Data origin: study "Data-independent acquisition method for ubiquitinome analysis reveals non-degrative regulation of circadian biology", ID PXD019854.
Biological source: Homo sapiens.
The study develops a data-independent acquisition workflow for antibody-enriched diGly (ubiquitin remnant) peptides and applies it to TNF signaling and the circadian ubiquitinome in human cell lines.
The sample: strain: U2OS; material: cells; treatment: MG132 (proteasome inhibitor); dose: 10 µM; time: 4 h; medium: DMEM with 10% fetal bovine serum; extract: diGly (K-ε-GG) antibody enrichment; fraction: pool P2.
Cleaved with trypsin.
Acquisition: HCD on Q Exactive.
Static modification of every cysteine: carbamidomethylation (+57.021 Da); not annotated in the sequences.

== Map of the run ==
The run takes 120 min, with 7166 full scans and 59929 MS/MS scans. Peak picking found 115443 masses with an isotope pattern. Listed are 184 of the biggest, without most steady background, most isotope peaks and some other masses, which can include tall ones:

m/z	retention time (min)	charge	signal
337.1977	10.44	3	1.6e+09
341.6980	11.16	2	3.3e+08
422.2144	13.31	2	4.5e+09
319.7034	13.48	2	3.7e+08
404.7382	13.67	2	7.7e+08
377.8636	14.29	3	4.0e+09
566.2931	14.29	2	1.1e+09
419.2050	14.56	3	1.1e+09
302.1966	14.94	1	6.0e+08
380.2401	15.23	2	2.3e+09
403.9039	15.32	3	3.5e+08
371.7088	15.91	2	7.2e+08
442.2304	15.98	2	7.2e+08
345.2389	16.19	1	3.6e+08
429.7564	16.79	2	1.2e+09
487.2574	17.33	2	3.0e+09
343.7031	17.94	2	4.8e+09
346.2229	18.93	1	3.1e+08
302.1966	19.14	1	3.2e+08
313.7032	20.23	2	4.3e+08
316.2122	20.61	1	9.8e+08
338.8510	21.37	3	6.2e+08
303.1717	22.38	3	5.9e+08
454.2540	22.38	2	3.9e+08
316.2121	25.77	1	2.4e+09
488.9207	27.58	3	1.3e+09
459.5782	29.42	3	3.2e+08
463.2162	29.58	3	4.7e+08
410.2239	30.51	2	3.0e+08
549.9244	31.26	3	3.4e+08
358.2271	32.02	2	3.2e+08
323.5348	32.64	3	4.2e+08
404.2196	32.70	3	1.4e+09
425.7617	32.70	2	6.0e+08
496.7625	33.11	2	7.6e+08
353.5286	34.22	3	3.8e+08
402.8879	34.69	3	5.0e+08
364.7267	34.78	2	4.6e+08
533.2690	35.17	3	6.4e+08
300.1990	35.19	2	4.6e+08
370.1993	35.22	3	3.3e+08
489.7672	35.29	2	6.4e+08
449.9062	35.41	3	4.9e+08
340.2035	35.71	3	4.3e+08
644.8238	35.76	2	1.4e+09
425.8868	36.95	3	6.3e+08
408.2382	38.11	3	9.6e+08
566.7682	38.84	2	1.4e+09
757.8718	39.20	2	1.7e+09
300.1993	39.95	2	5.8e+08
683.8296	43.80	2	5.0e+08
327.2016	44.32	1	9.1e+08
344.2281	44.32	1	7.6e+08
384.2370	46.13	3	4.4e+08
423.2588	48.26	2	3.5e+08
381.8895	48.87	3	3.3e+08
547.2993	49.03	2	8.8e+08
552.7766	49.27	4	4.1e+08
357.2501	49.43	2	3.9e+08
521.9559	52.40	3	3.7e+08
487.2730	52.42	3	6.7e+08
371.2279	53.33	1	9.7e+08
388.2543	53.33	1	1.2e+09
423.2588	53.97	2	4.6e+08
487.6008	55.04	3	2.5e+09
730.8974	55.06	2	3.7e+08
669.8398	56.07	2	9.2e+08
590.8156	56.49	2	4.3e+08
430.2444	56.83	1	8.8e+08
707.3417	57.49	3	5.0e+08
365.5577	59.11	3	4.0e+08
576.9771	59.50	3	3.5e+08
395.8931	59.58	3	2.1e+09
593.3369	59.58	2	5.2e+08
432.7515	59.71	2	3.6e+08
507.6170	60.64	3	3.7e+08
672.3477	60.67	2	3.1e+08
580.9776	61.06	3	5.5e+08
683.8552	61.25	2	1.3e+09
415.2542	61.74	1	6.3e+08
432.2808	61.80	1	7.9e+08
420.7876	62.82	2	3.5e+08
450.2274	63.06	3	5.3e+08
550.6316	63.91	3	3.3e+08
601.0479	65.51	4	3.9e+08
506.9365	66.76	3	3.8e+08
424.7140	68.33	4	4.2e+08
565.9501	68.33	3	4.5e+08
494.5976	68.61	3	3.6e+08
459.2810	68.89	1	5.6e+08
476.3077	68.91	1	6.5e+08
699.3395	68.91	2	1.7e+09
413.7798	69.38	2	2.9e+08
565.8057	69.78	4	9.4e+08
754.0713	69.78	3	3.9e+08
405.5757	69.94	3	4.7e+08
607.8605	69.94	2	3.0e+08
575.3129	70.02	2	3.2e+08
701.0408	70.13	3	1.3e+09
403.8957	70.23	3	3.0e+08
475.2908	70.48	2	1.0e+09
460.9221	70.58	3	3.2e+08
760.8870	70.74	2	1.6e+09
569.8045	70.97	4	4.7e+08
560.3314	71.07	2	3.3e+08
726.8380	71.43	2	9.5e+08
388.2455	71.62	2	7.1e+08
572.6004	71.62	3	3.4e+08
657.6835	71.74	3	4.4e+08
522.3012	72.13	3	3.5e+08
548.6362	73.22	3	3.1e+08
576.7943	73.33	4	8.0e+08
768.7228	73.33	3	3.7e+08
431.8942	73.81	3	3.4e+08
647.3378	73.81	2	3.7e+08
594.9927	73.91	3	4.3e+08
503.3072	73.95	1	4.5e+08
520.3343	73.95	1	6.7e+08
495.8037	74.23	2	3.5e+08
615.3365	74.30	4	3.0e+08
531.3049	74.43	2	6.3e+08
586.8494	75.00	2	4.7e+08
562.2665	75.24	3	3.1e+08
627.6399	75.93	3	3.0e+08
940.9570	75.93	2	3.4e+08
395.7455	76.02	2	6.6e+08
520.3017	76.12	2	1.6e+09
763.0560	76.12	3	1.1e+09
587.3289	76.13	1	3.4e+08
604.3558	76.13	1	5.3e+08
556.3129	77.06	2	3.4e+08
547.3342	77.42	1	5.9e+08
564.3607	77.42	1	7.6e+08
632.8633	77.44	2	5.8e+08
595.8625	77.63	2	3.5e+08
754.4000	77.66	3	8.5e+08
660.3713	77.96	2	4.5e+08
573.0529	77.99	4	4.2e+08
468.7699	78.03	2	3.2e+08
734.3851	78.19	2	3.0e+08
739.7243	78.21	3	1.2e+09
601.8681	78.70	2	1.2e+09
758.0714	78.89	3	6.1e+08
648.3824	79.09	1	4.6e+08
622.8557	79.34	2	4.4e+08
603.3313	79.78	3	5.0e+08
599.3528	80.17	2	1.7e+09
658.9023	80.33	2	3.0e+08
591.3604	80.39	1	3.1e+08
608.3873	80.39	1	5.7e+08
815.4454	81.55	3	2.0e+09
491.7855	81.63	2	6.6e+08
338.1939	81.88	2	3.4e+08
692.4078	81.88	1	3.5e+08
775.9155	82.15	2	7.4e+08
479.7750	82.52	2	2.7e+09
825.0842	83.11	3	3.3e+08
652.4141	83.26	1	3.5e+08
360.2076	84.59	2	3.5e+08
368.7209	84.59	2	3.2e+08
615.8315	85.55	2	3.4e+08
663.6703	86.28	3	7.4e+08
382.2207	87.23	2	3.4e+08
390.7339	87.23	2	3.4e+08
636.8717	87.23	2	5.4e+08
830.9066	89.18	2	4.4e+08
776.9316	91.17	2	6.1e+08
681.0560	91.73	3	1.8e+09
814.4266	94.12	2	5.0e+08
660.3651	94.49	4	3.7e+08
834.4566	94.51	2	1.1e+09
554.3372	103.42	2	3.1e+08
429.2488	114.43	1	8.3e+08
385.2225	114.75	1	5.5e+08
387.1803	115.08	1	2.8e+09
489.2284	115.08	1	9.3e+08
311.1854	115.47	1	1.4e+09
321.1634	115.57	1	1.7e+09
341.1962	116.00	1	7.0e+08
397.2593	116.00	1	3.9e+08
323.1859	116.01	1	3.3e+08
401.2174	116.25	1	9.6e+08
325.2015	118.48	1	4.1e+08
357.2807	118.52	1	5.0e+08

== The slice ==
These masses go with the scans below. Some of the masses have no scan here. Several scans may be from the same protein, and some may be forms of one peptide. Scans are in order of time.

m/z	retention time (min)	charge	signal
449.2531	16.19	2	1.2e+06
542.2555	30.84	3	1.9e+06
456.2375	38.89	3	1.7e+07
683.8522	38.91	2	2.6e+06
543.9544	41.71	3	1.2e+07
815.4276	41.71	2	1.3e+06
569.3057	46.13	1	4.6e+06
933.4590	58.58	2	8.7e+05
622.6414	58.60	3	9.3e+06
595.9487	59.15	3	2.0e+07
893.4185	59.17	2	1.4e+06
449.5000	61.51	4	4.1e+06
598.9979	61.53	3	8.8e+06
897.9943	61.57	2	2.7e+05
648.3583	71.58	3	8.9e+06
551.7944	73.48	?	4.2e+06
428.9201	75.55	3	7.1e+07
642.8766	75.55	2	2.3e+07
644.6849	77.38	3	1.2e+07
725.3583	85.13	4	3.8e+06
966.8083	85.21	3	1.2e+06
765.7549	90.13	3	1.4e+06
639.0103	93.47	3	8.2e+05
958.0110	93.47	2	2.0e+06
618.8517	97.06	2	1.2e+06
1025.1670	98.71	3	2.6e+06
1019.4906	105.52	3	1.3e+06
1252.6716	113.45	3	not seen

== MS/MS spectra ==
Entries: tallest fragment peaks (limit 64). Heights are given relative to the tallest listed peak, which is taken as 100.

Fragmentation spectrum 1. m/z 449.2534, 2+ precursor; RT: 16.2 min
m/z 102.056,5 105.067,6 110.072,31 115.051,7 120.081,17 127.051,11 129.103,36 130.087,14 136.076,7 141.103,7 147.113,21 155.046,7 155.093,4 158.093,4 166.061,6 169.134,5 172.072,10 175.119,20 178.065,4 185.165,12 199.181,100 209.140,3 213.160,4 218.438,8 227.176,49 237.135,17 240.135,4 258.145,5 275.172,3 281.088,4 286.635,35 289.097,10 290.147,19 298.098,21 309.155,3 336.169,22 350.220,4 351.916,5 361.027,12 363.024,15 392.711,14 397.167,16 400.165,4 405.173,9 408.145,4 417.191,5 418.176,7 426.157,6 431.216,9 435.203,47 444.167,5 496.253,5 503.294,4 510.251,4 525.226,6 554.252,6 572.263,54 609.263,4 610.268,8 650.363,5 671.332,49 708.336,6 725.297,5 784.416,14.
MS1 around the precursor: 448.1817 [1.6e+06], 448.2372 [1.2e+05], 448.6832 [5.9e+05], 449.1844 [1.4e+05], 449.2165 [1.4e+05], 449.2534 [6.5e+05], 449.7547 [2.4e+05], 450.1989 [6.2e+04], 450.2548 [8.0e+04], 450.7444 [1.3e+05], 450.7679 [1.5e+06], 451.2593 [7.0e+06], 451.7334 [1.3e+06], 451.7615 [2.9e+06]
Proposed sequence: LLVHCQK, 0.99
From: Anaphase-promoting complex subunit 5 (ANAPC5, Q9UJX4)
Marked peaks:
110.072 → imm H
129.103 → y1-H2O
130.087 → y1-NH3
147.113 → y1
185.165 → LV-CO internal
199.181 → a2
209.140 → VH-CO internal
213.160 → LV internal
227.176 → b2
237.135 → VH internal
258.145 → y2-NH3
275.172 → y2
286.635 → y4 2+
289.097 → CQ internal
298.098 → HC internal
336.169 → y5 2+
350.220 → LVH internal
392.711 → y6 2+
397.167 → VHC internal
417.191 → y3-H2O
418.176 → y3-NH3
426.157 → HCQ internal
435.203 → y3
510.251 → LVHC internal
525.226 → VHCQ internal
554.252 → y4-H2O
572.263 → y4
671.332 → y5
784.416 → y6

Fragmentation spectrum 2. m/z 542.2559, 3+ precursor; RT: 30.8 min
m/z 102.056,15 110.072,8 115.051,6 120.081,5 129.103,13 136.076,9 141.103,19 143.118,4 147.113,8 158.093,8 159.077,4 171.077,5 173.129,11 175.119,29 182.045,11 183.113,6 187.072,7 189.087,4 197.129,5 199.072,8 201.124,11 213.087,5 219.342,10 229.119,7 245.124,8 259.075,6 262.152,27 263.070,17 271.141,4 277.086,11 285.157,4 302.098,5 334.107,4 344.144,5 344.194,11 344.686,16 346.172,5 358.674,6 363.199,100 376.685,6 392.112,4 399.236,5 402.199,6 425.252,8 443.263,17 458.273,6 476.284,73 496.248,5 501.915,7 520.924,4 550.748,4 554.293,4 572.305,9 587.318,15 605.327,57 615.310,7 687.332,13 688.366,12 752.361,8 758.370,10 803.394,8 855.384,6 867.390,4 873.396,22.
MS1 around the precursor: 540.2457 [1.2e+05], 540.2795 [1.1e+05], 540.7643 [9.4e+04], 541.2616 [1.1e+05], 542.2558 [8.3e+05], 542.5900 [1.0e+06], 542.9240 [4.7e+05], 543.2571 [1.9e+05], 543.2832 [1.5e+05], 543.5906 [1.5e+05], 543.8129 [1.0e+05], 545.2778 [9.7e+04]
Proposed sequence: K[+114.0429]TVEDADM[+15.9949]ELTSR, 0.99
From: Anaphase-promoting complex subunit 5 (ANAPC5, Q9UJX4)
Marked peaks:
102.056 → imm E
158.093 → y1-NH3
159.077 → DA-CO internal
171.077 → TS-H2O internal
173.129 → TV-CO internal
175.119 → y1
183.113 → TV-H2O internal
187.072 → DA internal
189.087 → TS internal
201.124 → TV internal
229.119 → VE internal
245.124 → y2-NH3
259.075 → M[+15.9949]E-H2O internal
262.152 → y2
263.070 → DM[+15.9949] internal
277.086 → M[+15.9949]E internal
302.098 → DAD internal
334.107 → ADM[+15.9949] internal
344.144 → VED internal
344.194 → b2
344.686 → y6-CH4SO 2+
346.172 → y3-NH3
363.199 → y3
376.685 → y6 2+
392.112 → DM[+15.9949]E internal
425.252 → b3-H2O
443.263 → b3
458.273 → y4-H2O
476.284 → y4
520.924 → precursor-CH4SO 3+
554.293 → b4-H2O
572.305 → b4
587.318 → y5-H2O
605.327 → y5
687.332 → b5
688.366 → y6-CH4SO
752.361 → y6
758.370 → b6
803.394 → y7-CH4SO
855.384 → b7-H2O
867.390 → y7
873.396 → b7

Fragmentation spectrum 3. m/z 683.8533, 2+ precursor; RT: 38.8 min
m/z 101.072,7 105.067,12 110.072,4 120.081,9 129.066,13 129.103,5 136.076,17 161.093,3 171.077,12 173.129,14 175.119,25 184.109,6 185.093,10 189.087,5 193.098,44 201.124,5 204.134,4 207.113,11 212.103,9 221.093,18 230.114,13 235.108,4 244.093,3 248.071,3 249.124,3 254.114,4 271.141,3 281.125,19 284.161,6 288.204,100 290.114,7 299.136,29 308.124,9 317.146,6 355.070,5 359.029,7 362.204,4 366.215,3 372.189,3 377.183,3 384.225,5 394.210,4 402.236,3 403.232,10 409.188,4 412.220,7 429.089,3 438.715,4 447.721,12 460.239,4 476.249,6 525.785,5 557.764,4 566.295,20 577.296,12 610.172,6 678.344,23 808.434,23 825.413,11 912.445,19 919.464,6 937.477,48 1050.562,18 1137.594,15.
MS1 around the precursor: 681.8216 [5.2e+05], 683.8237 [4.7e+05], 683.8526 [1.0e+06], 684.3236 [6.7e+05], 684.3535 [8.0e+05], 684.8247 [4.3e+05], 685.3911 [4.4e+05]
Proposed sequence: GATSIEK[+114.0429]YDLR, 0.99
From: Kelch-like protein 5 (KLHL5, Q96PQ7)
Marked peaks:
101.072 → a2
129.066 → b2
136.076 → imm Y
161.093 → TS-CO internal
171.077 → TS-H2O internal
173.129 → SI-CO internal
175.119 → y1
189.087 → TS internal
201.124 → SI internal
212.103 → b3-H2O
230.114 → b3
288.204 → y2
299.136 → b4-H2O
317.146 → b4
372.189 → EK[+114.0429] internal
403.232 → y3
412.220 → b5-H2O
460.239 → y6-H2O 2+
525.785 → y7 2+
566.295 → y4
808.434 → y5
919.464 → y6-H2O
937.477 → y6
1050.562 → y7
1137.594 → y8

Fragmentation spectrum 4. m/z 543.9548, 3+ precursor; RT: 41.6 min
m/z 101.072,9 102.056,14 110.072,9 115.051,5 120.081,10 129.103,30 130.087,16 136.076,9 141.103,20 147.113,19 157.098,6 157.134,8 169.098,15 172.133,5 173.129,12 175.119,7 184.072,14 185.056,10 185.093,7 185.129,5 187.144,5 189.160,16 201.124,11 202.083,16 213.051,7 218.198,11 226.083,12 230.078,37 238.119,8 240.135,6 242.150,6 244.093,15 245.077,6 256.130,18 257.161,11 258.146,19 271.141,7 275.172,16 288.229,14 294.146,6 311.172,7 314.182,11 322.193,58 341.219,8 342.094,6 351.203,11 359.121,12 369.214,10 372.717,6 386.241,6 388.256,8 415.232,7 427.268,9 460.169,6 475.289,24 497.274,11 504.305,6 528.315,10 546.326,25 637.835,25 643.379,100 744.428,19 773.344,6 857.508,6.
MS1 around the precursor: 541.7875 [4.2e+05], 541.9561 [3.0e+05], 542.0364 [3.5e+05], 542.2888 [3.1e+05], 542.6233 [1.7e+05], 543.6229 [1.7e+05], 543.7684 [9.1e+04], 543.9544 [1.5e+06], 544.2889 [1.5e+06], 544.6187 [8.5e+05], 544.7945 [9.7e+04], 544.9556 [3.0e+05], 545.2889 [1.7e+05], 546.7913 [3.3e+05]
Proposed sequence: NDETK[+114.0429]ALTPASLQK, 0.99
From: Anaphase-promoting complex subunit 5 (ANAPC5, Q9UJX4)
Marked peaks:
101.072 → imm Q
102.056 → imm E
129.103 → y1-H2O
130.087 → y1-NH3
141.103 → PA-CO internal
147.113 → y1
157.134 → AL-CO internal
169.098 → PA internal
173.129 → SL-CO internal
185.129 → AL internal
201.124 → SL internal
202.083 → a2
213.051 → b2-NH3
230.078 → b2
238.119 → PAS-H2O internal
242.150 → LQ internal
245.077 → DE internal
256.130 → PAS internal
257.161 → y2-H2O
258.146 → y2-NH3
275.172 → y2
314.182 → K[+114.0429]A internal
322.193 → y6 2+
342.094 → b3-NH3
359.121 → b3
369.214 → PASL internal
372.717 → y7 2+
388.256 → y3
415.232 → TK[+114.0429]A internal
427.268 → K[+114.0429]AL internal
460.169 → b4
475.289 → y4
497.274 → PASLQ internal
528.315 → y5-H2O
546.326 → y5
643.379 → y6
744.428 → y7
773.344 → b6
857.508 → y8

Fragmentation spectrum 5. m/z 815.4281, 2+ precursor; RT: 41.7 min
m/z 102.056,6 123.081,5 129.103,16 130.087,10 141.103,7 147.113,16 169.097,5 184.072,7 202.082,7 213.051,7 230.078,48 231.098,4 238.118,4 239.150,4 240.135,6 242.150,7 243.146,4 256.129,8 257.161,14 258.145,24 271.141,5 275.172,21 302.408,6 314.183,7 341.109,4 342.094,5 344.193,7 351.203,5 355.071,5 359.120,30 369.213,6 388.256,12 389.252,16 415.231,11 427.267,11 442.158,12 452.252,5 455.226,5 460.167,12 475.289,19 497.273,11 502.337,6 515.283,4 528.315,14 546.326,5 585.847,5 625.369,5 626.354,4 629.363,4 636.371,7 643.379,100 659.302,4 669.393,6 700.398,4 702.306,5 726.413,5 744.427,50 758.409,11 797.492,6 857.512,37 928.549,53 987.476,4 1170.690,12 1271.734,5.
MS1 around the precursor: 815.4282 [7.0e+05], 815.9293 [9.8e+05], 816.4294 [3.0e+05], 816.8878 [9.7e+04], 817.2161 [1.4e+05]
The same neutral mass as scan 4, in a different charge state and at about the same time. The peaks in common include scan 4's y1, y2, y3, y4, y5, y6, y7 and y8.
Proposed sequence: NDETK[+114.0429]ALTPASLQK, 0.99
From: Anaphase-promoting complex subunit 5 (ANAPC5, Q9UJX4)
Marked peaks:
102.056 → imm E
129.103 → y1-H2O
130.087 → y1-NH3
141.103 → PA-CO internal
147.113 → y1
169.097 → PA internal
202.082 → a2
213.051 → b2-NH3
230.078 → b2
231.098 → ET internal
238.118 → PAS-H2O internal
242.150 → LQ internal
256.129 → PAS internal
257.161 → y2-H2O
258.145 → y2-NH3
275.172 → y2
314.183 → K[+114.0429]A internal
341.109 → b3-H2O
342.094 → b3-NH3
344.193 → TK[+114.0429] internal
359.120 → b3
369.213 → PASL internal
388.256 → y3
415.231 → TK[+114.0429]A internal
427.267 → K[+114.0429]AL internal
442.158 → b4-H2O
460.167 → b4
475.289 → y4
497.273 → PASLQ internal
528.315 → y5-H2O
546.326 → y5
585.847 → y10 2+
625.369 → y6-H2O
626.354 → y6-NH3
636.371 → y11 2+
643.379 → y6
702.306 → b5
726.413 → y7-H2O
744.427 → y7
758.409 → y13 2+
857.512 → y8
928.549 → y9
987.476 → b8
1170.690 → y10
1271.734 → y11

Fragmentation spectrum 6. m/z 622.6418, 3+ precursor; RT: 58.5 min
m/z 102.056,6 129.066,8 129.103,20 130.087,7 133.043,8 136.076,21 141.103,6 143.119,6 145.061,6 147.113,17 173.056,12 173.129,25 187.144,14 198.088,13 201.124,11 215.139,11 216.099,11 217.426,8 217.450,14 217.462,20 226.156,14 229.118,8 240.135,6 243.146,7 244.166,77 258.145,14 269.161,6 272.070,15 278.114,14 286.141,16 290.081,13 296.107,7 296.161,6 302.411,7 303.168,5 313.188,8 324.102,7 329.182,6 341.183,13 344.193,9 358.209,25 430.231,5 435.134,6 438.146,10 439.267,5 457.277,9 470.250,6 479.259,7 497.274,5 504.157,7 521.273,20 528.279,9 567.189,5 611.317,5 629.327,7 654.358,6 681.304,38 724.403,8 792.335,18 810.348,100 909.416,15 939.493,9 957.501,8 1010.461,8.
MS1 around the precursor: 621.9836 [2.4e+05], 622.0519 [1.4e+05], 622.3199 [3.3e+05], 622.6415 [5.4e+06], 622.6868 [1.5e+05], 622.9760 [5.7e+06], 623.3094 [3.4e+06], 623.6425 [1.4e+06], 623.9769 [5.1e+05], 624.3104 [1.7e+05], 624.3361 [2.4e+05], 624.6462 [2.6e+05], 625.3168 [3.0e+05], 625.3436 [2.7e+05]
Proposed sequence: DGLK[+114.0429]TLNTVECYNPK, 0.99
From: Kelch-like protein 5 (KLHL5, Q96PQ7) (or a close relative)
Marked peaks:
102.056 → imm E
129.103 → y1-H2O
130.087 → y1-NH3
133.043 → imm C(cam)
136.076 → imm Y
145.061 → a2
147.113 → y1
173.056 → b2
173.129 → TV-CO internal
187.144 → TL-CO internal
198.088 → NT-H2O internal
201.124 → TV internal
215.139 → TL internal
216.099 → NT internal
226.156 → y2-H2O
229.118 → VE internal
244.166 → y2
258.145 → a3
272.070 → EC-H2O internal
278.114 → YN internal
286.141 → b3
290.081 → EC internal
296.107 → CY-CO internal
324.102 → CY internal
329.182 → TLN internal
341.183 → y3-NH3
344.193 → K[+114.0429]T internal
358.209 → y3
430.231 → TLNT internal
438.146 → CYN internal
439.267 → LK[+114.0429]T-H2O internal
457.277 → LK[+114.0429]T internal
470.250 → b8-H2O 2+
479.259 → b8 2+
521.273 → y4
528.279 → b4
567.189 → ECYN internal
611.317 → b5-H2O
629.327 → b5
681.304 → y5
724.403 → b6-H2O
792.335 → y6-H2O
810.348 → y6
909.416 → y7
939.493 → b8-H2O
957.501 → b8
1010.461 → y8

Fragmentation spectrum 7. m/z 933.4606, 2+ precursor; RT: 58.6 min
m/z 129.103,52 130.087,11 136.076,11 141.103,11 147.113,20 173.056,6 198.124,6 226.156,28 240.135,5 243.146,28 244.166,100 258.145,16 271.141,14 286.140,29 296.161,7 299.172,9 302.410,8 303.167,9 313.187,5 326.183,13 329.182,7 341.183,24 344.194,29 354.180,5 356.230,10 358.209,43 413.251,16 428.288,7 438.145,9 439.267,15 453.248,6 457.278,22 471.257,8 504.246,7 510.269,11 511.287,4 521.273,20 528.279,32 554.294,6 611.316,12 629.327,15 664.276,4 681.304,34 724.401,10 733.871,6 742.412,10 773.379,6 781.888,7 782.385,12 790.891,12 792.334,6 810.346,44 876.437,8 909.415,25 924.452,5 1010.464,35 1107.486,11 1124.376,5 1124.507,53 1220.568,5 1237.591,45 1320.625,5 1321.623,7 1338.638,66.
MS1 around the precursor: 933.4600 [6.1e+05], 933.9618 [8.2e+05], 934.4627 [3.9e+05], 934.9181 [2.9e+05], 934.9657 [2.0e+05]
Same neutral mass as scan 6, in a different charge state and at about the same time. Recurring here: that scan's y1, y2, y3, y4, y5, y6, y7 and y8.
Proposed sequence: DGLK[+114.0429]TLNTVECYNPK, 0.99
From: Kelch-like protein 5 (KLHL5, Q96PQ7) (or a close relative)
Marked peaks:
129.103 → y1-H2O
130.087 → y1-NH3
136.076 → imm Y
147.113 → y1
173.056 → b2
226.156 → y2-H2O
244.166 → y2
258.145 → a3
286.140 → b3
326.183 → K[+114.0429]T-H2O internal
329.182 → TLN internal
341.183 → y3-NH3
344.194 → K[+114.0429]T internal
356.230 → LK[+114.0429] internal
358.209 → y3
413.251 → GLK[+114.0429] internal
438.145 → CYN internal
439.267 → LK[+114.0429]T-H2O internal
457.278 → LK[+114.0429]T internal
504.246 → y4-NH3
510.269 → b4-H2O
521.273 → y4
528.279 → b4
611.316 → b5-H2O
629.327 → b5
664.276 → y5-NH3
681.304 → y5
724.401 → b6-H2O
742.412 → b6
781.888 → y12-H2O 2+
782.385 → y12-NH3 2+
790.891 → y12 2+
792.334 → y6-H2O
810.346 → y6
909.415 → y7
924.452 → precursor-H2O 2+
1010.464 → y8
1107.486 → y9-NH3
1124.507 → y9
1220.568 → y10-NH3
1237.591 → y10
1320.625 → y11-H2O
1321.623 → y11-NH3
1338.638 → y11

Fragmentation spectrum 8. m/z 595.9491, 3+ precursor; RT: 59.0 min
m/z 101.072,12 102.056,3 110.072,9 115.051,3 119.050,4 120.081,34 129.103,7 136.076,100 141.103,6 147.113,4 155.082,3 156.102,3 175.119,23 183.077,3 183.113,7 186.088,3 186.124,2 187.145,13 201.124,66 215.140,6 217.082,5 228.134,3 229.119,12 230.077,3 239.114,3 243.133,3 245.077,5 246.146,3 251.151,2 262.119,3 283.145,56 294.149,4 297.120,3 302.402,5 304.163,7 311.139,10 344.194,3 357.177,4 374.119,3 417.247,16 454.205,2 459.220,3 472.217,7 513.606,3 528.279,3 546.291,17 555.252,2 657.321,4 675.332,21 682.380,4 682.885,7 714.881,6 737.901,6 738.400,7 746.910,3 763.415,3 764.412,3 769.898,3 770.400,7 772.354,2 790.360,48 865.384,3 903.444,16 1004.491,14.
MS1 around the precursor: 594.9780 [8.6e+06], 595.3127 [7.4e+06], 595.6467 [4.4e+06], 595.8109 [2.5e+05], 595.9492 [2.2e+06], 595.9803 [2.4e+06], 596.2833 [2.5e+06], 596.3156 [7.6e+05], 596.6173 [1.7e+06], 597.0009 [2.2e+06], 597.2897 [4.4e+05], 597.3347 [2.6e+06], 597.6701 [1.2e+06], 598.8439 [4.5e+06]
Proposed sequence: YFNDK[+114.0429]TIDEELER, 0.99
From: Thioredoxin-related transmembrane protein 2 (TMX2, Q9Y320)
Marked peaks:
102.056 → imm E
120.081 → imm F
136.076 → imm Y
175.119 → y1
187.145 → TI-CO internal
201.124 → ID-CO internal
215.140 → TI internal
217.082 → DE-CO internal
229.119 → ID internal
230.077 → ND internal
243.133 → EL internal
245.077 → DE internal
262.119 → FN internal
283.145 → a2
304.163 → y2
311.139 → b2
344.194 → K[+114.0429]T internal
374.119 → DEE internal
417.247 → y3
459.220 → DK[+114.0429]T internal
472.217 → NDK[+114.0429] internal
528.279 → y4-H2O
546.291 → y4
657.321 → y5-H2O
675.332 → y5
772.354 → y6-H2O
790.360 → y6
865.384 → b6-H2O
903.444 → y7
1004.491 → y8

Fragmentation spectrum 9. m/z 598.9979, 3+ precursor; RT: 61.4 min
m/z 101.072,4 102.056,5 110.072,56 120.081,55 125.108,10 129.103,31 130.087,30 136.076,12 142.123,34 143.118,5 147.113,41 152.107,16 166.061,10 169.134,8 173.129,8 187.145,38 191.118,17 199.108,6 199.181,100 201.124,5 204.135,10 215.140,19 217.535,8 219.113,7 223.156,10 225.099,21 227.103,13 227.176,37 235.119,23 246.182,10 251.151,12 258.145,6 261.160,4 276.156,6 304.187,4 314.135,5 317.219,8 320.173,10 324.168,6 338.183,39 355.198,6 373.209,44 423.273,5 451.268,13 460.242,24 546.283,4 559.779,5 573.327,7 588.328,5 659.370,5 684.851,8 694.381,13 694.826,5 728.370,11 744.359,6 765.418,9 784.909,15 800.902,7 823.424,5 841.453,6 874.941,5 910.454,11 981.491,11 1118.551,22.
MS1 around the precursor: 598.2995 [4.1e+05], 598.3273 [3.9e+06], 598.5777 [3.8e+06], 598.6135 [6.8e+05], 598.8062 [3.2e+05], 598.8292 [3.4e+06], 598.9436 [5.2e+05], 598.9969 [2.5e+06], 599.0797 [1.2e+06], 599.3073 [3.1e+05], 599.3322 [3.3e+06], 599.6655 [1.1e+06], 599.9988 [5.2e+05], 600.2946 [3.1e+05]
Proposed sequence: LLLSHIHASSYISPEK, 0.99
From: Melanoma antigen preferentially expressed in tumors (PRAME, P78395)
Marked peaks:
102.056 → imm E
110.072 → imm H
129.103 → y1-H2O
130.087 → y1-NH3
136.076 → imm Y
147.113 → y1
173.129 → LS-CO internal
199.108 → PE-CO internal
199.181 → a2
201.124 → LS internal
223.156 → HI-CO internal
225.099 → SH internal
227.103 → PE internal
227.176 → b2
251.151 → HI internal
258.145 → y2-H2O
276.156 → y2
314.135 → SPE internal
320.173 → LSH-H2O internal
338.183 → LSH internal
355.198 → y3-H2O
373.209 → y3
451.268 → LLSH internal
460.242 → y4
559.779 → y10 2+
573.327 → y5
659.370 → b12-H2O 2+
684.851 → y12 2+
728.370 → y13 2+
784.909 → y14 2+
823.424 → y7
841.453 → y15 2+
910.454 → y8
981.491 → y9
1118.551 → y10

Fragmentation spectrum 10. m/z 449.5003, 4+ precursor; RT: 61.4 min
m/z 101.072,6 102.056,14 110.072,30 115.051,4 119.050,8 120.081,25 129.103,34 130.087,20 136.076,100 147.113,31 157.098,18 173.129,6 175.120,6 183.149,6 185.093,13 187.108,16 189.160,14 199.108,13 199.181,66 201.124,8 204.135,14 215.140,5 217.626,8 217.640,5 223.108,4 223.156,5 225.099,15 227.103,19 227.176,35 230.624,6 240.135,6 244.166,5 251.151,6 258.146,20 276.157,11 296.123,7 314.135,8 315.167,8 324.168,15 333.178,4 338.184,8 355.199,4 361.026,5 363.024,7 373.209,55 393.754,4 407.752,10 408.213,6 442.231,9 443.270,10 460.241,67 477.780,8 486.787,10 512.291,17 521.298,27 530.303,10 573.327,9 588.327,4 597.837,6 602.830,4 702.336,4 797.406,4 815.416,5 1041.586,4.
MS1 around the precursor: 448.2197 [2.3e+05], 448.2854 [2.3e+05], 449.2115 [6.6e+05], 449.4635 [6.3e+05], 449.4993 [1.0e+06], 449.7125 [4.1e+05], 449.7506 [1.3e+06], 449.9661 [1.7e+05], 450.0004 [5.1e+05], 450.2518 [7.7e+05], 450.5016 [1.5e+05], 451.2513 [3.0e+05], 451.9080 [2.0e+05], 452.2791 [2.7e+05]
Same neutral mass as scan 9, at another charge and at about the same time. Recurring here: that scan's b2, y1, y2, y3, y4 and y5.
Proposed sequence: LLLSHIHASSYISPEK, 0.99
From: Melanoma antigen preferentially expressed in tumors (PRAME, P78395)
Marked peaks:
102.056 → imm E
110.072 → imm H
129.103 → y1-H2O
130.087 → y1-NH3
136.076 → imm Y
147.113 → y1
157.098 → SP-CO internal
173.129 → LS-CO internal
185.093 → SP internal
187.108 → y3 2+
199.108 → PE-CO internal
199.181 → a2
201.124 → LS internal
223.156 → HI-CO internal
225.099 → SH internal
227.103 → PE internal
227.176 → b2
230.624 → y4 2+
251.151 → HI internal
258.146 → y2-H2O
276.157 → y2
296.123 → SPE-H2O internal
314.135 → SPE internal
338.184 → LSH internal
355.199 → y3-H2O
373.209 → y3
407.752 → b7 2+
442.231 → y4-H2O
443.270 → b8 2+
460.241 → y4
477.780 → b9-H2O 2+
486.787 → b9 2+
521.298 → b10-H2O 2+
530.303 → b10 2+
573.327 → y5
602.830 → b11-H2O 2+
1041.586 → b10-H2O

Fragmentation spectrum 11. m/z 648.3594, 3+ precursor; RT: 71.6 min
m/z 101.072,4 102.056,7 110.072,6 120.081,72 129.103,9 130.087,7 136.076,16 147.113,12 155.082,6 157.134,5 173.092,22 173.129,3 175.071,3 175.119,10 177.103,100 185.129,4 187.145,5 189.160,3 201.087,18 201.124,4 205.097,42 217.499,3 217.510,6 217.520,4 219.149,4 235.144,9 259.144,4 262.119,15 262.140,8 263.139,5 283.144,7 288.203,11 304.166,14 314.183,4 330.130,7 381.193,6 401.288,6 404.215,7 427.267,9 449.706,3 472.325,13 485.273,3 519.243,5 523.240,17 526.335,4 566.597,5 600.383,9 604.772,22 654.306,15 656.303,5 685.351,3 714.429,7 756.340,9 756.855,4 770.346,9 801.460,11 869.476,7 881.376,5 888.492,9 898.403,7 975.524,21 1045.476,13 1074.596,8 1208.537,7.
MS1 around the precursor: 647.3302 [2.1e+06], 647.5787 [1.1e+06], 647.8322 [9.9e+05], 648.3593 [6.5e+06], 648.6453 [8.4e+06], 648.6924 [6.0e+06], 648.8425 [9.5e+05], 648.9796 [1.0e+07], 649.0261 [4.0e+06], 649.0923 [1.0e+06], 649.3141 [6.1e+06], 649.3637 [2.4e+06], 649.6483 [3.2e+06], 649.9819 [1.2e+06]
Proposed sequence: AEELK[+114.0429]AIVSSSNQALLR, 0.99
From: Serine/threonine-protein kinase ULK3 (ULK3, Q6PHR2)
Marked peaks:
101.072 → imm Q
102.056 → imm E
173.092 → a2
175.119 → y1
201.087 → b2
288.203 → y2
330.130 → b3
401.288 → y3
427.267 → LK[+114.0429]A internal
472.325 → y4
485.273 → ELK[+114.0429] internal
526.335 → K[+114.0429]AIV internal
600.383 → y5
685.351 → b5
714.429 → y6
801.460 → y7
869.476 → b7
888.492 → y8
975.524 → y9
1074.596 → y10

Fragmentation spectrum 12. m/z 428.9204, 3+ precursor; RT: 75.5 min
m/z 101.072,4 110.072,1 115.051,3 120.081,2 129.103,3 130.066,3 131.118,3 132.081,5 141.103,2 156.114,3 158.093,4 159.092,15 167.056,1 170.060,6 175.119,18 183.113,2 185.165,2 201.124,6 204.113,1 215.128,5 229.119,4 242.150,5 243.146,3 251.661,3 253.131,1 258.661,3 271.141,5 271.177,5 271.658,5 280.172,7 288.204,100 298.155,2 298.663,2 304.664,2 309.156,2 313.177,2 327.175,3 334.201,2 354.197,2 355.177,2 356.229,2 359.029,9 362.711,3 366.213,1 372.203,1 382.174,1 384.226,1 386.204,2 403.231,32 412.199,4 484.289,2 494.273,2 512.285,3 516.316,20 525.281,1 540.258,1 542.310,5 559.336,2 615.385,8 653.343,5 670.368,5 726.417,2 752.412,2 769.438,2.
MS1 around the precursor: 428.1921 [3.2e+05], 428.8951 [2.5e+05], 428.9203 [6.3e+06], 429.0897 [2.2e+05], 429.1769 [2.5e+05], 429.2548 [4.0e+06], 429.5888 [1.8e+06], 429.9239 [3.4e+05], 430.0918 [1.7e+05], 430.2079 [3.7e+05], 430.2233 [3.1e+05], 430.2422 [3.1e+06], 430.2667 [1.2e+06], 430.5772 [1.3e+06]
Proposed sequence: WK[+114.0429]LQVLDLR, 0.99
From: Melanoma antigen preferentially expressed in tumors (PRAME, P78395) (or a close relative)
Marked peaks:
101.072 → imm Q
158.093 → y1-NH3
159.092 → imm W
175.119 → y1
201.124 → LD-CO internal
229.119 → LD internal
242.150 → LQ internal
258.661 → y4 2+
271.177 → y2-NH3
271.658 → b3 2+
288.204 → y2
327.175 → b4-NH3 2+
356.229 → K[+114.0429]L internal
386.204 → y3-NH3
403.231 → y3
412.199 → b2-NH3
484.289 → K[+114.0429]LQ internal
516.316 → y4
525.281 → b3-NH3
542.310 → b3
615.385 → y5
653.343 → b4-NH3
670.368 → b4
726.417 → y6-NH3
752.412 → b5-NH3
769.438 → b5

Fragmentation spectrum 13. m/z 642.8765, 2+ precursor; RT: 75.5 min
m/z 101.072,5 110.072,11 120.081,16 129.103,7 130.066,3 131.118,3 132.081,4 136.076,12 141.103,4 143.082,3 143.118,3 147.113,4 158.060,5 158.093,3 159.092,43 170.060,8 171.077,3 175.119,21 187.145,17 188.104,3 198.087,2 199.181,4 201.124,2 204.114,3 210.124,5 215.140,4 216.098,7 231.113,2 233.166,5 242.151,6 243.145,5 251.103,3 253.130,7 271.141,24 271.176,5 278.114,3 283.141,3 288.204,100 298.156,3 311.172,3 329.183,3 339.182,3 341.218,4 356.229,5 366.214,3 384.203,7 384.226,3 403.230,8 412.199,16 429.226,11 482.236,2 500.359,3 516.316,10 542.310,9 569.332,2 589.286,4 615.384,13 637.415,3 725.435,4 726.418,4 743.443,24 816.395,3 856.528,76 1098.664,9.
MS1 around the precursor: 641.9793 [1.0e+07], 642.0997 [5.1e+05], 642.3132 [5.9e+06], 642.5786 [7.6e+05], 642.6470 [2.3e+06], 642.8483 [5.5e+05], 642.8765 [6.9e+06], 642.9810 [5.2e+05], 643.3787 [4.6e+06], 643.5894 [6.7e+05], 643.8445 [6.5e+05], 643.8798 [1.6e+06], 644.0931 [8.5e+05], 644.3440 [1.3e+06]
Same neutral mass as scan 12, in a different charge state and at about the same time. The peaks in common include that scan's b3, y1, y2, y3, y4 and y5.
Proposed sequence: WK[+114.0429]LQVLDLR, 0.99
From: Melanoma antigen preferentially expressed in tumors (PRAME, P78395) (or a close relative)
Marked peaks:
101.072 → imm Q
158.093 → y1-NH3
159.092 → imm W
175.119 → y1
242.151 → LQ internal
271.176 → y2-NH3
288.204 → y2
341.218 → LQV internal
356.229 → K[+114.0429]L internal
403.230 → y3
412.199 → b2-NH3
429.226 → b2
516.316 → y4
542.310 → b3
615.384 → y5
725.435 → y6-H2O
726.418 → y6-NH3
743.443 → y6
856.528 → y7
1098.664 → y8

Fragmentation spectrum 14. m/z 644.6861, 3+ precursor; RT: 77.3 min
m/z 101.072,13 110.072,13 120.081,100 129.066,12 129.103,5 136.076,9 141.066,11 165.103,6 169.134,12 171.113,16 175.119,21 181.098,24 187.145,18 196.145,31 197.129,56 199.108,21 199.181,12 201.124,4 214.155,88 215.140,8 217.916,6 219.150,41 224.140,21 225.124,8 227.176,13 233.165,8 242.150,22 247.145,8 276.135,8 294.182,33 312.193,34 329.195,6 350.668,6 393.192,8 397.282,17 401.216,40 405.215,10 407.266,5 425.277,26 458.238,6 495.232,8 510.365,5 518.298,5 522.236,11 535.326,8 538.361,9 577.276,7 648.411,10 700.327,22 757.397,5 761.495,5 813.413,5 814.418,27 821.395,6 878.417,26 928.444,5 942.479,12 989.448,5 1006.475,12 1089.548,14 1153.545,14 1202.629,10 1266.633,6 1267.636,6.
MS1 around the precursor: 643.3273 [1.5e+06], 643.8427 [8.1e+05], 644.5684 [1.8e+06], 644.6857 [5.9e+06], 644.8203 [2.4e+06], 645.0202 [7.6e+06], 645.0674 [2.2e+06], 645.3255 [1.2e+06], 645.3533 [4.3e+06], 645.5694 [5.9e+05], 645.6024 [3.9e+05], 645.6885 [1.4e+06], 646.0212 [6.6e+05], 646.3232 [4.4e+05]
Proposed sequence: QLPTLILFQGGK[+114.0429]EAM[+15.9949]R, 0.99
From: Thioredoxin-related transmembrane protein 2 (TMX2, Q9Y320)
Marked peaks:
101.072 → a1
120.081 → imm F
175.119 → y1
214.155 → a2
224.140 → b2-H2O
225.124 → b2-NH3
242.150 → b2
294.182 → LPT-H2O internal
312.193 → LPT internal
329.195 → y3-CH4SO
393.192 → y3
425.277 → LPTL internal
458.238 → y4-CH4SO
495.232 → y8-NH3 2+
522.236 → y4
535.326 → b5-H2O
538.361 → PTLIL internal
577.276 → y9 2+
648.411 → b6-H2O
757.397 → y6-CH4SO
761.495 → b7-H2O
814.418 → y7-CH4SO
821.395 → y6
878.417 → y7
942.479 → y8-CH4SO
989.448 → y8-NH3
1006.475 → y8
1089.548 → y9-CH4SO
1153.545 → y9
1202.629 → y10-CH4SO
1266.633 → y10
1267.636 → y10 iso1

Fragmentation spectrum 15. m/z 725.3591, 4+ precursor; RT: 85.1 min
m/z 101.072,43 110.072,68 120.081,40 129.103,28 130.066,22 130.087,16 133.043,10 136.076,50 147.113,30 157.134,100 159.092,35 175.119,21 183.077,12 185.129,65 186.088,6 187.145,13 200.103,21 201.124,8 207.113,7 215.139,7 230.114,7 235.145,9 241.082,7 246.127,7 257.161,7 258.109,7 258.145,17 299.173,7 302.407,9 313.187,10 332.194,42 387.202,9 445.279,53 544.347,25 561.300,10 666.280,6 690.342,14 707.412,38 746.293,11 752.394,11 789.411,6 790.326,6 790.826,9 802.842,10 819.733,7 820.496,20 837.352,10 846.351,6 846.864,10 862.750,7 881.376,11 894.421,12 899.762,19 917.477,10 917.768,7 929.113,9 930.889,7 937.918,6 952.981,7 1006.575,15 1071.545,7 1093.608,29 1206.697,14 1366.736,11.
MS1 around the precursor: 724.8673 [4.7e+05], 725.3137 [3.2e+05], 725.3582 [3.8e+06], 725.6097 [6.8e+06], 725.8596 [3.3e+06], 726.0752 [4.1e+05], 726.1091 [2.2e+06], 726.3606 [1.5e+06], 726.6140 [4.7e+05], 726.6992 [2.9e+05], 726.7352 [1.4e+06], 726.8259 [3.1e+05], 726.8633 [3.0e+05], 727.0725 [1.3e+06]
Proposed sequence: IAQESNDHVCLQHCLSWLYVLGQK, 0.99
From: Anaphase-promoting complex subunit 5 (ANAPC5, Q9UJX4)
Marked peaks:
101.072 → imm Q
110.072 → imm H
129.103 → y1-H2O
130.087 → y1-NH3
133.043 → imm C(cam)
136.076 → imm Y
147.113 → y1
157.134 → a2
159.092 → imm W
185.129 → b2
186.088 → GQ internal
200.103 → AQ internal
201.124 → LS internal
230.114 → QE-CO internal
257.161 → y2-H2O
258.109 → QE internal
258.145 → y2-NH3
299.173 → LGQ internal
313.187 → b3
332.194 → y3
387.202 → LSW internal
445.279 → y4
544.347 → y5
707.412 → y6
752.394 → y12 2+
819.733 → y20 3+
820.496 → y7
846.864 → b14 2+
862.750 → y21 3+
929.113 → y23 3+
937.918 → b16-H2O 2+
952.981 → y15 2+
1006.575 → y8
1093.608 → y9
1206.697 → y10

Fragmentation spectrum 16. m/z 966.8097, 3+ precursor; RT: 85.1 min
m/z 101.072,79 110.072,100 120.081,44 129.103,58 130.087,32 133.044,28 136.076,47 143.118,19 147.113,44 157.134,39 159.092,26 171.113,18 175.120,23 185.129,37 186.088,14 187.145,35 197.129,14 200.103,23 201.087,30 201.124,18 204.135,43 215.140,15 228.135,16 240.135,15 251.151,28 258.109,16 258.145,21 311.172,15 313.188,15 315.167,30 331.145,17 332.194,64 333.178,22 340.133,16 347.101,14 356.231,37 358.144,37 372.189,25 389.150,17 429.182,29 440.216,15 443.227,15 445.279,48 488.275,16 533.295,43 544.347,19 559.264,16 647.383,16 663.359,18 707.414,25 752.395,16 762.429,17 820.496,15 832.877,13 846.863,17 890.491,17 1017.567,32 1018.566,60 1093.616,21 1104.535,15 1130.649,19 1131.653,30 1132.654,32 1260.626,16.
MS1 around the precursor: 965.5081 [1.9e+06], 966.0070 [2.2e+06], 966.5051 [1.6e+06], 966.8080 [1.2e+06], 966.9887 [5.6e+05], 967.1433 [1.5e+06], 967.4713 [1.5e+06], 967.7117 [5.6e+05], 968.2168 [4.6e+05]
The same neutral mass as scan 15, in a different charge state and at about the same time. Recurring here: that scan's y1, y3, y4, y5, y6, y7, y9 and y12 2+.
Proposed sequence: IAQESNDHVCLQHCLSWLYVLGQK, 0.90
From: Anaphase-promoting complex subunit 5 (ANAPC5, Q9UJX4)
Marked peaks:
101.072 → imm Q
110.072 → imm H
129.103 → y1-H2O
130.087 → y1-NH3
133.044 → imm C(cam)
136.076 → imm Y
147.113 → y1
157.134 → a2
159.092 → imm W
185.129 → b2
258.145 → y2-NH3
313.188 → b3
315.167 → y3-NH3
332.194 → y3
445.279 → y4
544.347 → y5
707.414 → y6
752.395 → y12 2+
820.496 → y7
846.863 → b14 2+
1093.616 → y9

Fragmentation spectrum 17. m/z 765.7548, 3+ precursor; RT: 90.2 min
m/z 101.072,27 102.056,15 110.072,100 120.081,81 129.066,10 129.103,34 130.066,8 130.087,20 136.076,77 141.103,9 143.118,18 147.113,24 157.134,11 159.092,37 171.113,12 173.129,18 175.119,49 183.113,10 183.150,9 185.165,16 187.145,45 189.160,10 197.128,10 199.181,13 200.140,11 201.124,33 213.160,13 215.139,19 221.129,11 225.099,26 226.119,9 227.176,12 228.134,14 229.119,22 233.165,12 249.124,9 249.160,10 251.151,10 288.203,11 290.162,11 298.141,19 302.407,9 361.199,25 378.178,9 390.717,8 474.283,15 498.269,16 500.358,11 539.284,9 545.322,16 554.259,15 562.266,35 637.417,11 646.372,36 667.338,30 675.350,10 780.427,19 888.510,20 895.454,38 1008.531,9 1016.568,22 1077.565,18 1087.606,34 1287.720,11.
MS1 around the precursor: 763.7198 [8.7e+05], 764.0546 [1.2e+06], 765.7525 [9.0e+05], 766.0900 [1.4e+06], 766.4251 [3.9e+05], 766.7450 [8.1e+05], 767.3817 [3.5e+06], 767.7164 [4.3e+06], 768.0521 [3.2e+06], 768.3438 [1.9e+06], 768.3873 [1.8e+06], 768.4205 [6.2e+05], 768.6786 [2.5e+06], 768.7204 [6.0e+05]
Proposed sequence: HSLSELIDISIAQK[+114.0429]TAIWR, 0.99
From: Anaphase-promoting complex subunit 5 (ANAPC5, Q9UJX4)
Marked peaks:
101.072 → imm Q
102.056 → imm E
110.072 → imm H
159.092 → imm W
173.129 → SL-CO internal
175.119 → y1
183.113 → SL-H2O internal
199.181 → LI-CO internal
201.124 → SL internal
225.099 → b2
227.176 → LI internal
229.119 → ID internal
361.199 → y2
390.717 → b7 2+
474.283 → y3
539.284 → b10-H2O 2+
545.322 → y4
554.259 → b5
646.372 → y5
667.338 → b6
780.427 → b7
888.510 → y6
895.454 → b8
1008.531 → b9
1016.568 → y7
1077.565 → b10-H2O
1087.606 → y8
1287.720 → y10

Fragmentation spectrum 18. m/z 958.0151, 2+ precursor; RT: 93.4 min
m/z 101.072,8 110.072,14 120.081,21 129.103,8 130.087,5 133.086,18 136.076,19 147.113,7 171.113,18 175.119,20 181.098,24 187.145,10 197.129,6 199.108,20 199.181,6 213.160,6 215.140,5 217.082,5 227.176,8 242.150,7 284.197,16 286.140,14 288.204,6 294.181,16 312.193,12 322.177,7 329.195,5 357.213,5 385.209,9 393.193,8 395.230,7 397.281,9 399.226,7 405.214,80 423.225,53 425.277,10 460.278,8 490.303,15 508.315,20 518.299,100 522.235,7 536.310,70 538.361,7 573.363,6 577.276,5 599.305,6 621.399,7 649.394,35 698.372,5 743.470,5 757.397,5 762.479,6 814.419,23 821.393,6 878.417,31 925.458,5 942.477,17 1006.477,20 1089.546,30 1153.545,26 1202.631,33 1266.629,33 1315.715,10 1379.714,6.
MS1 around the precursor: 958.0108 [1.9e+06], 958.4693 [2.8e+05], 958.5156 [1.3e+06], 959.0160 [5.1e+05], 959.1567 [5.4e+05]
Compared with scan 14, this peptide measures about 17.02 Da lighter. Recurring here: that scan's y3, y4, y6, y7, y8, y9, y9 2+ and y10.
Proposed sequence: [-17.0265]-QLPTLILFQGGK[+114.0429]EAM[+15.9949]R, 0.99
From: Thioredoxin-related transmembrane protein 2 (TMX2, Q9Y320)
Marked peaks:
101.072 → imm Q
120.081 → imm F
171.113 → PT-CO internal
175.119 → y1
181.098 → PT-H2O internal
187.145 → TL-CO internal
197.129 → a2
199.108 → PT internal
199.181 → LI-CO internal
215.140 → TL internal
227.176 → LI internal
294.181 → a3
312.193 → LPT internal
322.177 → b3
329.195 → y3-CH4SO
393.193 → y3
395.230 → a4
405.214 → b4-H2O
423.225 → b4
425.277 → LPTL internal
508.315 → a5
518.299 → b5-H2O
522.235 → y4
536.310 → b5
538.361 → PTLIL internal
577.276 → y9 2+
621.399 → a6
649.394 → b6
757.397 → y6-CH4SO
762.479 → b7
814.419 → y7-CH4SO
821.393 → y6
878.417 → y7
942.477 → y8-CH4SO
1006.477 → y8
1089.546 → y9-CH4SO
1153.545 → y9
1202.631 → y10-CH4SO
1266.629 → y10
1315.715 → y11-CH4SO
1379.714 → y11

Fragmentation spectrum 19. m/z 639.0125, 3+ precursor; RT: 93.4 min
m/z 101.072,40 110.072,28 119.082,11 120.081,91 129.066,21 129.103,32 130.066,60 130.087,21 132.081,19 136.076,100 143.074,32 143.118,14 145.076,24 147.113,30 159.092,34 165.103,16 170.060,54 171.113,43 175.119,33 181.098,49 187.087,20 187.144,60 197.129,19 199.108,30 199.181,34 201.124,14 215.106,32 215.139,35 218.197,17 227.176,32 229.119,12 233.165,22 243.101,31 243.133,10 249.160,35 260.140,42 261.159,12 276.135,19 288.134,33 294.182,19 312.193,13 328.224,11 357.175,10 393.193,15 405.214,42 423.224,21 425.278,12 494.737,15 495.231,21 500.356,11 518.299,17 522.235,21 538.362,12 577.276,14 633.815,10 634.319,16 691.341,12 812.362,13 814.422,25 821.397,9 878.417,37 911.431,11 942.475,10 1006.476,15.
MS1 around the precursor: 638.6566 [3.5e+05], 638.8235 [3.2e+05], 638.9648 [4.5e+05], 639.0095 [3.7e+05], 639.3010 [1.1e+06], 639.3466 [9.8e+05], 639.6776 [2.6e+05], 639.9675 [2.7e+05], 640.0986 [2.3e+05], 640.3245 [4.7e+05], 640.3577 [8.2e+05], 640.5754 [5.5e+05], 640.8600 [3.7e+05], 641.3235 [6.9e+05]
Same neutral mass as scan 18, in a different charge state and at about the same time. The peaks in common include scan 18's b4, y1, y3, y4, y6, y7, y8 and y9 2+.
Proposed sequence: [-17.0265]-QLPTLILFQGGK[+114.0429]EAM[+15.9949]R, 0.99
From: Thioredoxin-related transmembrane protein 2 (TMX2, Q9Y320)
Marked peaks:
101.072 → imm Q
120.081 → imm F
175.119 → y1
197.129 → a2
294.182 → a3
312.193 → LPT internal
328.224 → TLI internal
393.193 → y3
405.214 → b4-H2O
423.224 → b4
425.278 → LPTL internal
494.737 → y8-H2O 2+
495.231 → y8-NH3 2+
518.299 → b5-H2O
522.235 → y4
538.362 → PTLIL internal
577.276 → y9 2+
633.815 → y10 2+
814.422 → y7-CH4SO
821.397 → y6
878.417 → y7
942.475 → y8-CH4SO
1006.476 → y8

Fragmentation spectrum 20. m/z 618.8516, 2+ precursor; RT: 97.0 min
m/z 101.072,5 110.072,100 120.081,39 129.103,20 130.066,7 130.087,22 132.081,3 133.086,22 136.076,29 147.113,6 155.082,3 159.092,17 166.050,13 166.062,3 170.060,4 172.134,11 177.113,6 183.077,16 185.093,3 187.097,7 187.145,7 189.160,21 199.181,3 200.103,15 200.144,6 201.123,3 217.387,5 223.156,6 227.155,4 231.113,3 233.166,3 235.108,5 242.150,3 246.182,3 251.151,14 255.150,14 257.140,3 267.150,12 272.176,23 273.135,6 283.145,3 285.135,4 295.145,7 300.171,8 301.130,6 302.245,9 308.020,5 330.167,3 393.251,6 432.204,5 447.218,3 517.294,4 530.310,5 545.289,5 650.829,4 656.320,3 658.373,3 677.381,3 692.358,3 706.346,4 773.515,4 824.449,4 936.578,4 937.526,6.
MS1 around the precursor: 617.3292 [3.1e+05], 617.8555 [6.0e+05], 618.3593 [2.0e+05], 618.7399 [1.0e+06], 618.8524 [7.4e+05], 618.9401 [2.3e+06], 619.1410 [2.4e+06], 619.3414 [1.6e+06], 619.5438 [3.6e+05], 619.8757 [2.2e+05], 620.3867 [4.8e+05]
Proposed sequence: not identified

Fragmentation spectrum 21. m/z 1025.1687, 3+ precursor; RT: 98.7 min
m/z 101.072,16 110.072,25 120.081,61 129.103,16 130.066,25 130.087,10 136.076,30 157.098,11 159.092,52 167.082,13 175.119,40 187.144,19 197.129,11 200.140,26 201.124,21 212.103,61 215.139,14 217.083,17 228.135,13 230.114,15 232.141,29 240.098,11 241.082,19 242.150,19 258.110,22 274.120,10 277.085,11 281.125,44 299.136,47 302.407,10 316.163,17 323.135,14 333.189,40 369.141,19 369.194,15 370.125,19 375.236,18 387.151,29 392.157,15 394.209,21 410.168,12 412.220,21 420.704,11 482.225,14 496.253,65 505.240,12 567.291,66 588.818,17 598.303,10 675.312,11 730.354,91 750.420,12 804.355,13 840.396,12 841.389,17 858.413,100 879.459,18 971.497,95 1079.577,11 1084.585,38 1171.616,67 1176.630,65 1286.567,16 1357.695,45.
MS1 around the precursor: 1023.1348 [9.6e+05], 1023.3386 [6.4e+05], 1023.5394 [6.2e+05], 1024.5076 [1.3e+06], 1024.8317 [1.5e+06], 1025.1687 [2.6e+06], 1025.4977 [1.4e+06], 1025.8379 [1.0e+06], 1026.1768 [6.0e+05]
Proposed sequence: QEEIK[+114.0429]M[+15.9949]EGVEPNSLWSLIQYAYTGR at M+2, 0.98
From: Kelch-like protein 5 (KLHL5, Q96PQ7)
Marked peaks:
101.072 → a1
129.103 → GV-CO internal
136.076 → imm Y
157.098 → GV internal
159.092 → imm W
175.119 → y1
201.124 → SL internal
212.103 → PN internal
230.114 → a2
232.141 → y2
240.098 → b2-H2O
241.082 → b2-NH3
242.150 → IQ internal
258.110 → b2
274.120 → WS internal
277.085 → M[+15.9949]E internal
281.125 → PNS-H2O internal
299.136 → PNS internal
316.163 → y3-NH3
333.189 → y3
369.141 → b3-H2O
370.125 → b3-NH3
387.151 → b3
412.220 → PNSL internal
420.704 → y7-H2O 2+
482.225 → b4-H2O
496.253 → y4
567.291 → y5
598.303 → PNSLW internal
730.354 → y6
840.396 → y7-H2O
841.389 → y7-NH3
858.413 → y7
971.497 → y8
1084.585 → y9
1171.616 → y10
1286.567 → b10-NH3
1357.695 → y11

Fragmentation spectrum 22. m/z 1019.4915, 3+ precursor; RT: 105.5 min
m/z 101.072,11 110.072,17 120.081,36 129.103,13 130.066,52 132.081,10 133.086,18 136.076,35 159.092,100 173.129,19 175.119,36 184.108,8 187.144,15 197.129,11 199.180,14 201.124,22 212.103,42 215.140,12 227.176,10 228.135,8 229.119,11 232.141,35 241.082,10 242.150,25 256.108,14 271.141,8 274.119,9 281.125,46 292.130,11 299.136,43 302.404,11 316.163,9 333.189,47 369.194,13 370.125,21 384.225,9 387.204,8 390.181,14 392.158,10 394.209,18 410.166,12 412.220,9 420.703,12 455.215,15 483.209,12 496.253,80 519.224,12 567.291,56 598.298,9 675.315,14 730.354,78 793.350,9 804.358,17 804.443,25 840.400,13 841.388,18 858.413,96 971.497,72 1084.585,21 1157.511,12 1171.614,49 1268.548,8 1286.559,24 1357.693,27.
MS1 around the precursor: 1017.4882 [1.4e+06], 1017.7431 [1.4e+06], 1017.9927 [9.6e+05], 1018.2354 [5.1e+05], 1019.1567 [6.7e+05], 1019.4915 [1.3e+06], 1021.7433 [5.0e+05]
Proposed sequence: Q[+0.9840]EEIK[+114.0429]MEGVEPNSLWSLIQYAYTGR, 0.45 or QEEIK[+114.0429]MEGVEPN[+0.9840]SLWSLIQYAYTGR, 0.40
From: Kelch-like protein 5 (KLHL5, Q96PQ7)
Marked peaks (top candidate):
101.072 → imm Q
136.076 → imm Y
159.092 → imm W
173.129 → SL-CO internal
175.119 → y1
184.108 → PN-CO internal
199.180 → LI-CO internal
201.124 → SL internal
212.103 → PN internal
227.176 → LI internal
229.119 → VE internal
232.141 → y2
241.082 → b2-H2O
242.150 → IQ internal
256.108 → WS-H2O internal
274.119 → WS internal
281.125 → PNS-H2O internal
292.130 → QY internal
299.136 → PNS internal
316.163 → y3-NH3
333.189 → y3
369.194 → SLW-H2O internal
370.125 → b3-H2O
387.204 → SLW internal
412.220 → PNSL internal
420.703 → y7-H2O 2+
483.209 → b4-H2O
496.253 → y4
567.291 → y5
598.298 → PNSLW internal
730.354 → y6
840.400 → y7-H2O
841.388 → y7-NH3
858.413 → y7
971.497 → y8
1084.585 → y9
1171.614 → y10
1357.693 → y11

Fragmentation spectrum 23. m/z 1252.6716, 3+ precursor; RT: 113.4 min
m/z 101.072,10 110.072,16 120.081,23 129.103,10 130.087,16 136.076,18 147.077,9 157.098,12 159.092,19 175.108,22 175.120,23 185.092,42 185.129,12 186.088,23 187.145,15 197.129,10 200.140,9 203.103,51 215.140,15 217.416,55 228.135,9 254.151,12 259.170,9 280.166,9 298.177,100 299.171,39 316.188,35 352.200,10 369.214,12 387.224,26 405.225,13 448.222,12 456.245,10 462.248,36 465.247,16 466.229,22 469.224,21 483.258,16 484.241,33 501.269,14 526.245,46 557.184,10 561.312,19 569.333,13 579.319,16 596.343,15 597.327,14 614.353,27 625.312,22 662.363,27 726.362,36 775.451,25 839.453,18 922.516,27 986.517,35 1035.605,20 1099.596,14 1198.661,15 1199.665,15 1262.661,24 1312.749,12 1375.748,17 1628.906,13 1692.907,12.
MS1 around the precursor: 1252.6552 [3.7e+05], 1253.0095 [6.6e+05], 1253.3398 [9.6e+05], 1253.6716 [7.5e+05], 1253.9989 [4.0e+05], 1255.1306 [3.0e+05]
Proposed sequence: TTIANLQTDNDLLWLHTIFAVIYLFLTVGFM[+15.9949]R, 0.99
From: Mechanosensitive cation channel TMEM63A (TMEM63A, O94886)
Marked peaks:
101.072 → imm Q
110.072 → imm H
120.081 → imm F
129.103 → VG-CO internal
136.076 → imm Y
157.098 → VG internal
159.092 → imm W
175.108 → a2
175.120 → y1
185.092 → b2-H2O
185.129 → IA internal
186.088 → AN internal
187.145 → TI-CO internal
197.129 → TI-H2O internal
200.140 → NL-CO internal
203.103 → b2
215.140 → TI internal
228.135 → NL internal
298.177 → b3-H2O
299.171 → IAN internal
316.188 → b3
352.200 → LHT internal
369.214 → b4-H2O
387.224 → b4
405.225 → y3-CH4SO
456.245 → NDLL internal
462.248 → y4-CH4SO
469.224 → y3
483.258 → b5-H2O
484.241 → b5-NH3
501.269 → b5
526.245 → y4
561.312 → y5-CH4SO
596.343 → b6-H2O
597.327 → b6-NH3
614.353 → b6
625.312 → y5
662.363 → y6-CH4SO
726.362 → y6
775.451 → y7-CH4SO
839.453 → y7
922.516 → y8-CH4SO
986.517 → y8
1035.605 → y9-CH4SO
1099.596 → y9
1198.661 → y10-CH4SO
1199.665 → y10-CH4SO iso1
1262.661 → y10
1375.748 → y11
1692.907 → y14

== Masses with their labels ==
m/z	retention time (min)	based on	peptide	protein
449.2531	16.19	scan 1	LLVHCQK	ANAPC5
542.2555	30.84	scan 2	K[+114.0429]TVEDADM[+15.9949]ELTSR	ANAPC5
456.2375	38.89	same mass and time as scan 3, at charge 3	GATSIEK[+114.0429]YDLR	KLHL5
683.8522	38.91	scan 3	GATSIEK[+114.0429]YDLR	KLHL5
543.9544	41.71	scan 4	NDETK[+114.0429]ALTPASLQK	ANAPC5
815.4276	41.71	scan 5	NDETK[+114.0429]ALTPASLQK	ANAPC5
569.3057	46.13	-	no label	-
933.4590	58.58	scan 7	DGLK[+114.0429]TLNTVECYNPK	KLHL5 (or a close relative)
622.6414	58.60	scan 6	DGLK[+114.0429]TLNTVECYNPK	KLHL5 (or a close relative)
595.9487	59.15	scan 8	YFNDK[+114.0429]TIDEELER	TMX2
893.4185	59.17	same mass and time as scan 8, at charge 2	YFNDK[+114.0429]TIDEELER	TMX2
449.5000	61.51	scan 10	LLLSHIHASSYISPEK	PRAME
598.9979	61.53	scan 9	LLLSHIHASSYISPEK	PRAME
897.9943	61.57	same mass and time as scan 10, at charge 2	LLLSHIHASSYISPEK	PRAME
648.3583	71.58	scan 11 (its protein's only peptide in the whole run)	AEELK[+114.0429]AIVSSSNQALLR	ULK3 (rests on one peptide)
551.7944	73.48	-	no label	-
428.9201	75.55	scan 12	WK[+114.0429]LQVLDLR	PRAME (or a close relative)
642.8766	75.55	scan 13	WK[+114.0429]LQVLDLR	PRAME (or a close relative)
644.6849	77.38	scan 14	QLPTLILFQGGK[+114.0429]EAM[+15.9949]R	TMX2
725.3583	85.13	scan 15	IAQESNDHVCLQHCLSWLYVLGQK	ANAPC5
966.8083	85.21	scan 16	IAQESNDHVCLQHCLSWLYVLGQK	ANAPC5
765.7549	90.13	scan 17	HSLSELIDISIAQK[+114.0429]TAIWR	ANAPC5
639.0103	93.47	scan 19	[-17.0265]-QLPTLILFQGGK[+114.0429]EAM[+15.9949]R	TMX2
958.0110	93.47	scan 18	[-17.0265]-QLPTLILFQGGK[+114.0429]EAM[+15.9949]R	TMX2
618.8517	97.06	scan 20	no label	-
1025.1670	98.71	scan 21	QEEIK[+114.0429]M[+15.9949]EGVEPNSLWSLIQYAYTGR at M+2	KLHL5
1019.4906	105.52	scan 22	Q[+0.9840]EEIK[+114.0429]MEGVEPNSLWSLIQYAYTGR (uncertain)	KLHL5
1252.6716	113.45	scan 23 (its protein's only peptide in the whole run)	TTIANLQTDNDLLWLHTIFAVIYLFLTVGFM[+15.9949]R	TMEM63A (rests on one peptide)

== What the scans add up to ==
- Scans 1, 2, 4, 5, 15, 16 and 17: 5 peptides of Anaphase-promoting complex subunit 5 (ANAPC5, Q9UJX4). These scans cover residues 168-180, 225-238, 330-353, 412-430 and 567-573 of its 755 residues.
- Scans 3, 6, 7, 21 and 22: 3 peptides of Kelch-like protein 5 (KLHL5, Q96PQ7). These scans cover residues 258-282, 480-490 and 523-537 of its 755 residues. 1 of the peptides could also come from a close relative.
- Scans 8, 14, 18 and 19: 2 peptides of Thioredoxin-related transmembrane protein 2 (TMX2, Q9Y320). These scans cover residues 140-152 and 216-231 of its 296 residues.
- Scans 9, 10, 12 and 13: 2 peptides of Melanoma antigen preferentially expressed in tumors (PRAME, P78395). These scans cover residues 117-125 and 265-280 of its 509 residues. 1 of the peptides could also come from a close relative.